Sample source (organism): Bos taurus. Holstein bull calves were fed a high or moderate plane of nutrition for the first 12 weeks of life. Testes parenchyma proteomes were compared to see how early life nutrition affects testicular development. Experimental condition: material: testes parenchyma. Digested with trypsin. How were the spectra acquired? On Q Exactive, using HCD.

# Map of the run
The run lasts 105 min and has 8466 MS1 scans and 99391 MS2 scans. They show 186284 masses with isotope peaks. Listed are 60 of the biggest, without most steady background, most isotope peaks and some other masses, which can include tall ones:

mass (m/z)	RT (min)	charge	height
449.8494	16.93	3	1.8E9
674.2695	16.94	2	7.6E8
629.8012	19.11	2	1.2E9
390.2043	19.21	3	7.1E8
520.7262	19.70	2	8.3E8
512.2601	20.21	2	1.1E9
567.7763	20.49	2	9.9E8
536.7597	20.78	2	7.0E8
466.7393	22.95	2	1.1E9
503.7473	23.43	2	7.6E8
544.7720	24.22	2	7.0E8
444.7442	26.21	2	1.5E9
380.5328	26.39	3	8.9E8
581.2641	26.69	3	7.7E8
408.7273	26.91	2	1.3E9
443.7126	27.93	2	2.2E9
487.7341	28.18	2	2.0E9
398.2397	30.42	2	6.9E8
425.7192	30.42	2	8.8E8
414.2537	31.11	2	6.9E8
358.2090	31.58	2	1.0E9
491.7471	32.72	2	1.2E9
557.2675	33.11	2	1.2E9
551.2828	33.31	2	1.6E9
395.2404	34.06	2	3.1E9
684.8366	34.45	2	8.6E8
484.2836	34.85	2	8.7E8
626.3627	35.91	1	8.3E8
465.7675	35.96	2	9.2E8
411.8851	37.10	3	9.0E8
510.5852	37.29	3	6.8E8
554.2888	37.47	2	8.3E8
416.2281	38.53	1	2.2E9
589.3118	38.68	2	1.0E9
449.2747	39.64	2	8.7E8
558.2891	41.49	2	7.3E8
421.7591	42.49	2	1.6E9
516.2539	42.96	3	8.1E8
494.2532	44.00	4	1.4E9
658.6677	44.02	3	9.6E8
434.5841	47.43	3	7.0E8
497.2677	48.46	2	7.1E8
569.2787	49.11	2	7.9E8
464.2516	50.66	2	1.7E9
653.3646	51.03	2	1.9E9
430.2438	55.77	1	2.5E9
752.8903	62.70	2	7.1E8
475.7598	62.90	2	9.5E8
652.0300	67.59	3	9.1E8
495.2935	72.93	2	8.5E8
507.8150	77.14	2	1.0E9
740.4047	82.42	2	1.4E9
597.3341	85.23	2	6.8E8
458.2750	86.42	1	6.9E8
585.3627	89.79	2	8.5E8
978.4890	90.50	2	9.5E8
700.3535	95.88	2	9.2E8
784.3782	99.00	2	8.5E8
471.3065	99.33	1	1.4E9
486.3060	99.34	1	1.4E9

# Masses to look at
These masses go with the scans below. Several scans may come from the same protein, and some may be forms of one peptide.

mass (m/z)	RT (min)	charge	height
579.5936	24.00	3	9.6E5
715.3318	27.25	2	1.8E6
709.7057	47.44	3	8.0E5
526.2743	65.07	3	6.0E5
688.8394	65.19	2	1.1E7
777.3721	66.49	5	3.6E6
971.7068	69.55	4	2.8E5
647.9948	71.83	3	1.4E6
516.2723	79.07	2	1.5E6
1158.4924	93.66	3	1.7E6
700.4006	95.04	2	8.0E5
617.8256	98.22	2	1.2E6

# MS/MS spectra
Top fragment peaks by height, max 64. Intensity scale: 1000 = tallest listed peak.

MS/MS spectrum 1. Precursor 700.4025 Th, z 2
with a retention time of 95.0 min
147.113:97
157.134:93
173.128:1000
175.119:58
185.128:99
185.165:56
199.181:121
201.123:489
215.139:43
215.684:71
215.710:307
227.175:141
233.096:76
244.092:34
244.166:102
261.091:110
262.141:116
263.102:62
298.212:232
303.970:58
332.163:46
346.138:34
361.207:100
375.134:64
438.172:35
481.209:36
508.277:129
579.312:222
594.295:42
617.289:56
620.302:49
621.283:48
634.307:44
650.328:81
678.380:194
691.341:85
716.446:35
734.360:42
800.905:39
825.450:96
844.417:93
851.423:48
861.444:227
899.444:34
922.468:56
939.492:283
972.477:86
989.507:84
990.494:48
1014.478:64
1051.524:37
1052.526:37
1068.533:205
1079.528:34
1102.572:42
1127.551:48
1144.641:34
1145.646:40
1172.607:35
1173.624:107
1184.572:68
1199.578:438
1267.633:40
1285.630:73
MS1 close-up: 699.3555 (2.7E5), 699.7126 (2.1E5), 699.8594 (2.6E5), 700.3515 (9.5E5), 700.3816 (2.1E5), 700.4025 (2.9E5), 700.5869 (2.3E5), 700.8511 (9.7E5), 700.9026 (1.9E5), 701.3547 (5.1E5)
Peak identities: 147.113 = y1; 244.166 = y2; 620.302 = y5; 691.341 = y6; 861.444 = y8; 989.507 = y9; 1173.624 = y11; 227.175 = b2; 298.212 = b3; 844.417 = y8-NH3; 972.477 = y9-NH3; 199.181 = a2
Likeliest peptide: LLALQGIANDFPK, probability 99%
From: Nesprin-3 (SYNE3, A0AAA9SDZ4)
Probably mixed in: TVMENFVAFVDK, charge 2, m/z 700.35; its peaks: 201.123 = b2; 262.141 = y2; 332.163 = b3; 361.207 = y3; 508.277 = y4; 579.312 = y5; 678.380 = y6; 825.450 = y7; 939.492 = y8; 1068.533 = y9; 1199.578 = y10

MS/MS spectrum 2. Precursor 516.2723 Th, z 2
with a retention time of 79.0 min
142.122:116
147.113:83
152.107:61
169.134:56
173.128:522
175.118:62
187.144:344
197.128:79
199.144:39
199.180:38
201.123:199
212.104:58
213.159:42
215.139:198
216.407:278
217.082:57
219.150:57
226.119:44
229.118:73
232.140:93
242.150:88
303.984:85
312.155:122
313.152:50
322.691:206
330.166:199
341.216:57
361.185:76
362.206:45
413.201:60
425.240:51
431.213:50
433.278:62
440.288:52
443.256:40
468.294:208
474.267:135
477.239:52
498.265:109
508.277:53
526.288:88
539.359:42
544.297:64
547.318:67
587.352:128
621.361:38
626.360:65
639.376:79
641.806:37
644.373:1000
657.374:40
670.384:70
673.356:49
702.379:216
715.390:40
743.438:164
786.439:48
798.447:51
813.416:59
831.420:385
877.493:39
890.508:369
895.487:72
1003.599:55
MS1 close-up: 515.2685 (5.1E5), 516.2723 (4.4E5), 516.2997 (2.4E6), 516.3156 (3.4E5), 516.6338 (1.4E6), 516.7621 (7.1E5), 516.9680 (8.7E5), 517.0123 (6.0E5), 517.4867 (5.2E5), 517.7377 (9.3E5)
Peak identities: 175.118 = y1; 232.140 = y2; 361.185 = y3; 474.267 = y4; 587.352 = y5; 702.379 = y6; 831.420 = y7; 201.123 = b2; 330.166 = b3; 813.416 = y7-H2O; 312.155 = b3-H2O; 173.128 = a2
Likeliest peptide: SLEDLLEGR, probability 99%
From: Nesprin-3 (SYNE3, A0AAA9SDZ4)
Probably mixed in: LTLDTIFVPNTGKK, charge 3, m/z 516.30; its peaks: 147.113 = y1; 215.139 = b2; 433.278 = y4; 544.297 = b5; 547.318 = y5; 644.373 = y6; 743.438 = y7; 890.508 = y8; 1003.599 = y9

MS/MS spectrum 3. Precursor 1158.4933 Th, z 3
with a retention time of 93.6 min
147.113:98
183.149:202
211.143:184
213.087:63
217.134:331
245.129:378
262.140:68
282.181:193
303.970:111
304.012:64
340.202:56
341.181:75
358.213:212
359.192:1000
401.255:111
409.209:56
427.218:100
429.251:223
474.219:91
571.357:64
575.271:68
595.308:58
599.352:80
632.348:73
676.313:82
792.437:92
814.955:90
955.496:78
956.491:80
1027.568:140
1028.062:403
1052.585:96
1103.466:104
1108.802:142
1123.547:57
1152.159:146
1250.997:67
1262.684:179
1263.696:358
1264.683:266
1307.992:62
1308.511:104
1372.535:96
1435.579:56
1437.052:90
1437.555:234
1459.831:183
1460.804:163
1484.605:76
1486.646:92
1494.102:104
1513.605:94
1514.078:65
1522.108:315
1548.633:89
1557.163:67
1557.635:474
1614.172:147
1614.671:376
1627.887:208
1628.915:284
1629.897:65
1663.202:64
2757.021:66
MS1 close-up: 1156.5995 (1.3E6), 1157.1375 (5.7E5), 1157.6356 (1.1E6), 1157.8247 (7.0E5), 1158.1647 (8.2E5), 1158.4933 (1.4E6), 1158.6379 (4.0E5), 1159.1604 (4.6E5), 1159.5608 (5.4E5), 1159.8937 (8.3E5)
Peak identities: 147.113 = y1; 262.140 = y2; 359.192 = y3; 474.219 = y4; 575.271 = y5; 676.313 = y6; 245.129 = b2; 358.213 = b3; 429.251 = b4; 599.352 = b6; 341.181 = y3-H2O; 340.202 = b3-H2O; 217.134 = a2; 401.255 = a4; 571.357 = a6; 282.181 = int(PLA)
Likeliest peptide: FPLAGLEENYCRNPDNDENGPWCYTTDPDK, probability 90%
From: Plasminogen (PLG, P06868)

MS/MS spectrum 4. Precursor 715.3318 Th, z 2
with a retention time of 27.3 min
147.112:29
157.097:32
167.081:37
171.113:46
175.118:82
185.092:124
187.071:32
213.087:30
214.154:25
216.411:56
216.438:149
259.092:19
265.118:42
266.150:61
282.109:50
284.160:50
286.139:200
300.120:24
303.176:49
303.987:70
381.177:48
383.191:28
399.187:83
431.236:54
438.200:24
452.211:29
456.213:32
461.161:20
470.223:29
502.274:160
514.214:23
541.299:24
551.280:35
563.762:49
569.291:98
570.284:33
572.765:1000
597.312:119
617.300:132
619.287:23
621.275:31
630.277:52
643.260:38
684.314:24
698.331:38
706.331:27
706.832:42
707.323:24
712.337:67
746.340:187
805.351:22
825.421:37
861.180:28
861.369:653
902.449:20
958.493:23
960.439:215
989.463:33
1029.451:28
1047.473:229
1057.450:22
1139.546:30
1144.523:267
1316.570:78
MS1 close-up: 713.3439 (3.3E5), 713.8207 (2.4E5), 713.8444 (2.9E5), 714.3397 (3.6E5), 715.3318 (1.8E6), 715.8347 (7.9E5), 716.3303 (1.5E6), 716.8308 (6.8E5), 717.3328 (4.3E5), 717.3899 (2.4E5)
Peak identities: 175.118 = y1; 303.176 = y2; 431.236 = y3; 502.274 = y4; 617.300 = y5; 746.340 = y6; 861.369 = y7; 960.439 = y8; 1047.473 = y9; 1144.523 = y10; 572.765 = y10++; 630.277 = y11++; 1316.570 = y12; 171.113 = b2; 286.139 = b3; 383.191 = b4; 470.223 = b5; 569.291 = b6; 684.314 = b7; 1029.451 = y9-H2O; 563.762 = y10-H2O++; 621.275 = y11-H2O++; 452.211 = b5-H2O; 551.280 = b6-H2O; 541.299 = a6; 706.331 = precursor-H2O++; 157.097 = int(PS-CO); 167.081 = int(PS-H2O); 185.092 = int(PS); 187.071 = int(DA); 213.087 = int(DP); 266.150 = int(PSV-H2O); 282.109 = int(DPS-H2O); 284.160 = int(PSV); 300.120 = int(DPS); 399.187 = int(DPSV); 643.260 = int(PSVDED); 706.832 = precursor-H2O++ 13C
Likeliest peptide: IGDPSVDEDAQQR, probability 99%
From: Nesprin-3 (SYNE3, A0AAA9SDZ4)

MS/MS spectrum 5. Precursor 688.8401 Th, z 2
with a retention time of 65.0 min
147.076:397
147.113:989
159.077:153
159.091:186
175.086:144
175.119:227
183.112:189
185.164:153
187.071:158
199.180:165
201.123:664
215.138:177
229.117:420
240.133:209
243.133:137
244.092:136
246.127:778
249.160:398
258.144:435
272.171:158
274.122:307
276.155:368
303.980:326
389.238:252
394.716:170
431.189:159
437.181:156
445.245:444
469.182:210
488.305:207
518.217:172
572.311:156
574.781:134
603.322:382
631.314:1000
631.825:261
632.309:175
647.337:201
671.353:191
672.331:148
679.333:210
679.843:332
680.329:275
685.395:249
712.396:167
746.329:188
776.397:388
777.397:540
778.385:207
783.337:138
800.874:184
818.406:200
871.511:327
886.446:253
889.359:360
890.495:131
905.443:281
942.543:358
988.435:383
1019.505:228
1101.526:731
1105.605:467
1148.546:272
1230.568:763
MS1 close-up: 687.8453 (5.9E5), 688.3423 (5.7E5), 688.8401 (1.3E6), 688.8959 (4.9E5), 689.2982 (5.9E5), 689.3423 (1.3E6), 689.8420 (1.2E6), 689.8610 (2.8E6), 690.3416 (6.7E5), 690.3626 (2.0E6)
Peak identities: 147.113 = y1; 276.155 = y2; 389.238 = y3; 488.305 = y4; 603.322 = y5; 1019.505 = y8; 1148.546 = y9; 574.781 = y9++; 631.314 = y10++; 229.117 = b2; 889.359 = b7; 988.435 = b8; 1101.526 = b9; 1230.568 = b10; 258.144 = y2-H2O; 469.182 = b4-H2O; 201.123 = a2; 679.843 = precursor-H2O++; 680.329 = precursor-NH3++
Likeliest peptide: DLEEMRDVLEK, probability 98%
From: Nesprin-3 (SYNE3, A0AAA9SDZ4)

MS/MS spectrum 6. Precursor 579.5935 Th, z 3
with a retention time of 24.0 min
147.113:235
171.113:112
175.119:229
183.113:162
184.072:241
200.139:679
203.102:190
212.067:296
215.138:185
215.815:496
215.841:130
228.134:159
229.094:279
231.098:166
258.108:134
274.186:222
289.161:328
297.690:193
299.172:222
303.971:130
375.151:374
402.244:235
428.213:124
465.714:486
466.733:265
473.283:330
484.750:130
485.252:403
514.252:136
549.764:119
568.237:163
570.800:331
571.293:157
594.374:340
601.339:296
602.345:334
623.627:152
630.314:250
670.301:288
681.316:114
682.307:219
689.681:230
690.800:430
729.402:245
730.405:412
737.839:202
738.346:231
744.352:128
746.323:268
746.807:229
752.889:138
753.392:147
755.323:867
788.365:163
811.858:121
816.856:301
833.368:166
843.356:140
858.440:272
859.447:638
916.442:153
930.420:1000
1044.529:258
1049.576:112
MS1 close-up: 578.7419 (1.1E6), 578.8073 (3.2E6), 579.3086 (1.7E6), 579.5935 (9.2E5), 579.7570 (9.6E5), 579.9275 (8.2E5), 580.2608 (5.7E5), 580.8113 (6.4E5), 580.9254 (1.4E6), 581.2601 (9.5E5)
Peak identities: 147.113 = y1; 690.800 = y11++; 755.323 = y12++; 811.858 = y13++; 228.134 = b2; 746.323 = y12-H2O++; 746.807 = y12-NH3++; 200.139 = a2
Likeliest peptide: NLEENYC(cam)RNPNGEK, probability 90%
From: Plasminogen (PLG, P06868)
Probably mixed in: LGQEQQALNR, charge 2, m/z 578.81; its peaks: 171.113 = b2; 175.119 = y1; 289.161 = y2; 299.172 = b3; 402.244 = y3; 428.213 = b4; 473.283 = y4; 601.339 = y5; 729.402 = y6; 858.440 = y7

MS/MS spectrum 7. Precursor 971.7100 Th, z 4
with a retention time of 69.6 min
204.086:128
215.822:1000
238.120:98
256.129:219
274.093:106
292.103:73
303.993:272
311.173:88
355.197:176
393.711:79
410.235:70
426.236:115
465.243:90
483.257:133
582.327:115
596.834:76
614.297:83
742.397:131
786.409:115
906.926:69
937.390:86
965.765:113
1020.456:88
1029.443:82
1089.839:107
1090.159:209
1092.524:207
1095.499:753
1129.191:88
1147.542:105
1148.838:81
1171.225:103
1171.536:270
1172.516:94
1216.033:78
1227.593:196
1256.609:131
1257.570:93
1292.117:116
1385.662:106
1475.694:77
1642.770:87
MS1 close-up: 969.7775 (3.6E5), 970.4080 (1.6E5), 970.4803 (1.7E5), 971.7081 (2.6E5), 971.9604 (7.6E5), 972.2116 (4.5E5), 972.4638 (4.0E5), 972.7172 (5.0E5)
Peak identities: 786.409 = y7; 393.711 = y7++; 1227.593 = y11; 614.297 = y11++; 1475.694 = y13; 1092.524 = y19++; 1256.609 = y22++; 1292.117 = y23++; 256.129 = b3-H2O; 355.197 = b4-H2O; 426.236 = b5-H2O; 483.257 = b6-H2O; 582.327 = b7-H2O; 1095.499 = b20-H2O++
Likeliest peptide: ATTVAGVPC(cam)QEWAAQEPHHHSIFTPETNPQSGLER isolated at M+1, probability 40% or ATTVAGVPC(cam)Q(deam)EWAAQEPHHHSIFTPETNPQSGLER, probability 15%
From: a variant or close relative of Plasminogen (PLG, P06868), if the peptide is right

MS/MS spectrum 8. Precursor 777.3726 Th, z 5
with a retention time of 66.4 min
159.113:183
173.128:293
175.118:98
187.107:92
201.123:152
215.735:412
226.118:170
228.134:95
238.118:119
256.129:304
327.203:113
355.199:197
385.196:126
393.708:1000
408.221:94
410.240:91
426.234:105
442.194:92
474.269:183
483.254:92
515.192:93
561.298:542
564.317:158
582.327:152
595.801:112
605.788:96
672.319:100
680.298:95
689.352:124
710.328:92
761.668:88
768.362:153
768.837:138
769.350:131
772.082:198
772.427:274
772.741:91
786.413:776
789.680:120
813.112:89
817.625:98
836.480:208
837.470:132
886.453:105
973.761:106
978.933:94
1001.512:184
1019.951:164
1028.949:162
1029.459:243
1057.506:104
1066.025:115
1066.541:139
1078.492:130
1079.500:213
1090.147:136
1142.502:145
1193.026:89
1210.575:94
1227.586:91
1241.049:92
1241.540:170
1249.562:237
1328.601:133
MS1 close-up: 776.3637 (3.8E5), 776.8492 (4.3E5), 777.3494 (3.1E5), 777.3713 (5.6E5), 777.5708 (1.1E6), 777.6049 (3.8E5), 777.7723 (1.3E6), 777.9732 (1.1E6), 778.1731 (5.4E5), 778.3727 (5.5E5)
Peak identities: 175.118 = y1; 474.269 = y4; 561.298 = y5; 689.352 = y6; 786.413 = y7; 393.708 = y7++; 1001.512 = y9; 1227.586 = y11; 1328.601 = b24++; 672.319 = y6-NH3; 385.196 = y7-NH3++; 1210.575 = y11-NH3; 605.788 = y11-NH3++; 256.129 = b3-H2O; 355.199 = b4-H2O; 426.234 = b5-H2O; 483.254 = b6-H2O; 582.327 = b7-H2O; 228.134 = int(VAG); 327.203 = int(VAGV); 442.194 = int(PETN); 515.192 = int(PC(cam)QE)
Likeliest peptide: ATTVAGVPC(cam)QEWAAQEPHHHSIFTPETNPQSGLER, probability 60%
From: a variant or close relative of Plasminogen (PLG, P06868), if the peptide is right

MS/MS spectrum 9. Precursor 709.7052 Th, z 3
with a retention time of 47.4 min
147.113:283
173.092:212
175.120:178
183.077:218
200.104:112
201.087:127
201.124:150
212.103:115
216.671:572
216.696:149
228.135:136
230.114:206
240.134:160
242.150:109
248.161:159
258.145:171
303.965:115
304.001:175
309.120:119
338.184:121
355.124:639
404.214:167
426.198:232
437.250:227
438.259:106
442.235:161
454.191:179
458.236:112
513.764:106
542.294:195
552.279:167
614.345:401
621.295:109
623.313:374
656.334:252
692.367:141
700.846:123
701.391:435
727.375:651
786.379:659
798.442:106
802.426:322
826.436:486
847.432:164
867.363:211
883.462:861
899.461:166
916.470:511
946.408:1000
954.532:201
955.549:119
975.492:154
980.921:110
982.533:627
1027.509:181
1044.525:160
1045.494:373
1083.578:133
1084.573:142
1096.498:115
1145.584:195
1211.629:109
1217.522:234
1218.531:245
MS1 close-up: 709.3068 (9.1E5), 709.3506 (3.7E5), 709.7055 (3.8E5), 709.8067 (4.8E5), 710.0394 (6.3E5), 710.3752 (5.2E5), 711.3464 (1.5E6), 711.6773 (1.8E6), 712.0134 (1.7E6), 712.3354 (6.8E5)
Peak identities: 147.113 = y1; 404.214 = y4; 614.345 = y6; 701.391 = y7; 802.426 = y8; 916.470 = y9; 1044.525 = y10; 1145.584 = y11; 656.334 = b5; 727.375 = b6; 826.436 = b7; 883.462 = b8; 442.235 = b8++; 982.533 = b9; 1083.578 = b10; 542.294 = b10++; 1211.629 = b11; 258.145 = y2-H2O; 899.461 = y9-NH3; 1027.509 = y10-NH3; 513.764 = y10-H2O++; 692.367 = y14-NH3++; 798.442 = a7; 954.532 = a9; 200.104 = int(QA); 201.124 = int(VT); 212.103 = int(TQ-H2O); 228.135 = int(AVG); 230.114 = int(TQ); 242.150 = int(LGA); 1084.573 = b10 13C
Likeliest peptide: RLEEQAVGVTQNTSPLGAEK, probability 99%
From: Nesprin-3 (SYNE3, A0AAA9SDZ4)
Probably mixed in: EAGDVC(cam)YADVYR, charge 2, m/z 709.31; its peaks: 175.120 = y1; 201.087 = b2; 338.184 = y2; 437.250 = y3; 552.279 = y4; 623.313 = y5; 786.379 = y6; 946.408 = y7; 1217.522 = y10

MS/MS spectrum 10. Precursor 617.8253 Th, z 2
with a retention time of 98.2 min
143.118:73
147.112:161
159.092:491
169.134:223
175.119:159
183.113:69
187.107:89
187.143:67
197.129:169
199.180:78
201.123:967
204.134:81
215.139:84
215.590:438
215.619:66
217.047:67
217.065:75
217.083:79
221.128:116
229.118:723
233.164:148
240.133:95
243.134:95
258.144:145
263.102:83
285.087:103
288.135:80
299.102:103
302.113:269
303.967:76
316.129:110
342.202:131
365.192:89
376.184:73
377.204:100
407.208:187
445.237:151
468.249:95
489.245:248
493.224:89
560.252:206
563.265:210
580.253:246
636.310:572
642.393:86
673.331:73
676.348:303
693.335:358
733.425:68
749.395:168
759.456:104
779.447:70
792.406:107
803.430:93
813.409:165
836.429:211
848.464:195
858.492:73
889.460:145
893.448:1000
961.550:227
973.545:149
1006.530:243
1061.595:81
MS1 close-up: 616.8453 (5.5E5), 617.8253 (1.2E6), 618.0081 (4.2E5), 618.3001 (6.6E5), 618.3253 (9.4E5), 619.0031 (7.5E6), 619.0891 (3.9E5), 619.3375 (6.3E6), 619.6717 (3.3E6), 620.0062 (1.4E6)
Peak identities: 175.119 = y1; 489.245 = y4; 636.310 = y5; 749.395 = y6; 836.429 = y7; 893.448 = y8; 1006.530 = y9; 229.118 = b2; 342.202 = b3; 803.430 = b8; 468.249 = b5-H2O; 201.123 = a2; 240.133 = int(LGS-H2O); 258.144 = int(LGS)
Likeliest peptide: DLLGSIFGQER, probability 99%
From: Nesprin-3 (SYNE3, A0AAA9SDZ4)

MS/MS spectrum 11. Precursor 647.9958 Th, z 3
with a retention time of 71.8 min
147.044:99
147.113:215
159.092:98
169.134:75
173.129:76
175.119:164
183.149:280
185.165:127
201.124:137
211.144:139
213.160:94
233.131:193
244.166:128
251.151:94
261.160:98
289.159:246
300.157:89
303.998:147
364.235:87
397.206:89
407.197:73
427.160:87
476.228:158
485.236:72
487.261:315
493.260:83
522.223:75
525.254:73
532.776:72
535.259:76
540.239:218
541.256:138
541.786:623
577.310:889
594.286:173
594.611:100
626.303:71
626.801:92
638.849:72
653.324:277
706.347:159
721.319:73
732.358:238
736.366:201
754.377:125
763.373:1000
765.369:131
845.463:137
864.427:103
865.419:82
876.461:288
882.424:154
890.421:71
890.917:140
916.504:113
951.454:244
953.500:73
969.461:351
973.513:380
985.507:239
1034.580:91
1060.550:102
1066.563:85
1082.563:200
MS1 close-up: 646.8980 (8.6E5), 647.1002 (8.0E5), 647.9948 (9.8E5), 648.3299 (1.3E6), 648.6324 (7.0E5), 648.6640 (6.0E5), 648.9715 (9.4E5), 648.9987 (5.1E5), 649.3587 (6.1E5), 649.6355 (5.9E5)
Peak identities: 175.119 = y1; 577.310 = y5; 289.159 = y5++; 706.347 = y6; 763.373 = y7; 876.461 = y8; 973.513 = y9; 487.261 = y9++; 1060.550 = y10; 427.160 = b4; 540.239 = b5; 653.324 = b6; 754.377 = b7; 882.424 = b8; 969.461 = b9; 485.236 = b9++; 522.223 = b5-H2O; 736.366 = b7-H2O; 864.427 = b8-H2O; 865.419 = b8-NH3; 951.454 = b9-H2O; 476.228 = b9-H2O++; 525.254 = b10-NH3++; 183.149 = int(PL-CO); 211.144 = int(PL); 251.151 = int(HL); 300.157 = int(LGE); 364.235 = int(HLL); 397.206 = int(PLGE)
Likeliest peptide: DSSHLLTQSPLGEPTGFR, probability 99%
From: Nesprin-3 (SYNE3, A0AAA9SDZ4)

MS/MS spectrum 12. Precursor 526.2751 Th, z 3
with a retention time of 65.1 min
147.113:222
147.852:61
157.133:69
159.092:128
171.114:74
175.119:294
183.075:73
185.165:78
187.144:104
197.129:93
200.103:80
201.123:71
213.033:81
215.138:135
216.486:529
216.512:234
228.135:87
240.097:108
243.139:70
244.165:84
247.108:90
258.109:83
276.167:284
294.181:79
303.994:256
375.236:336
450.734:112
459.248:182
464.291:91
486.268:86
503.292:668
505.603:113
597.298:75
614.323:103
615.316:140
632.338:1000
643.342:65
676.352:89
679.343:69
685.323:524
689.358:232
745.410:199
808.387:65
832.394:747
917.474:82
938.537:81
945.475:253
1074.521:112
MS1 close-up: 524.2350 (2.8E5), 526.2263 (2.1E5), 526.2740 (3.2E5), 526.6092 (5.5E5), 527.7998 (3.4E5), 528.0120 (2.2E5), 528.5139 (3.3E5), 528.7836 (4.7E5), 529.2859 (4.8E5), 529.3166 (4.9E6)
Peak identities: 175.119 = y1; 276.167 = y2; 375.236 = y3; 503.292 = y4; 632.338 = y5; 745.410 = y6; 689.358 = y11++; 200.103 = b2; 685.323 = b6; 832.394 = b7; 945.475 = b8; 1074.521 = b9; 486.268 = y4-NH3; 614.323 = y5-H2O; 615.316 = y5-NH3; 183.075 = b2-NH3; 201.123 = int(VT); 228.135 = int(QV); 240.097 = int(EQ-H2O); 258.109 = int(EQ)
Likeliest peptide: AQDRVDFLEQVTR, probability 99%
From: Nesprin-3 (SYNE3, A0AAA9SDZ4)

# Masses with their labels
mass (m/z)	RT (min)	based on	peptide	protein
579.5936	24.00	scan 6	NLEENYC(cam)RNPNGEK	PLG
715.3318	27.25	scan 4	IGDPSVDEDAQQR	SYNE3
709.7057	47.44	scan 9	RLEEQAVGVTQNTSPLGAEK	SYNE3
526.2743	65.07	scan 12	AQDRVDFLEQVTR	SYNE3
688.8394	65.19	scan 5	DLEEMRDVLEK	SYNE3
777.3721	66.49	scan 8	ATTVAGVPC(cam)QEWAAQEPHHHSIFTPETNPQSGLER (uncertain)	a variant or close relative of PLG, if the peptide is right
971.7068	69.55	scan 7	ATTVAGVPC(cam)QEWAAQEPHHHSIFTPETNPQSGLER isolated at M+1 (only a guess)	a variant or close relative of PLG, if the peptide is right
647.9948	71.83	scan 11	DSSHLLTQSPLGEPTGFR	SYNE3
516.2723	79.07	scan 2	SLEDLLEGR	SYNE3
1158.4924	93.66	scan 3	FPLAGLEENYCRNPDNDENGPWCYTTDPDK	PLG
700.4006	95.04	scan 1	LLALQGIANDFPK	SYNE3
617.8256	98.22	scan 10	DLLGSIFGQER	SYNE3

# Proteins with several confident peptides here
- Scans 1, 2, 4, 5, 9, 10, 11 and 12: 8 peptides of Nesprin-3 (SYNE3, A0AAA9SDZ4). These scans cover residues 294-306, 318-330, 369-381, 388-407, 411-421, 614-624, 745-753 and 1002-1019 of its 1086 residues.
- Scans 3 and 6: 2 peptides of Plasminogen (PLG, P06868). These scans cover residues 149-178 and 325-338 of its 812 residues. Scans 7 and 8 may belong here too.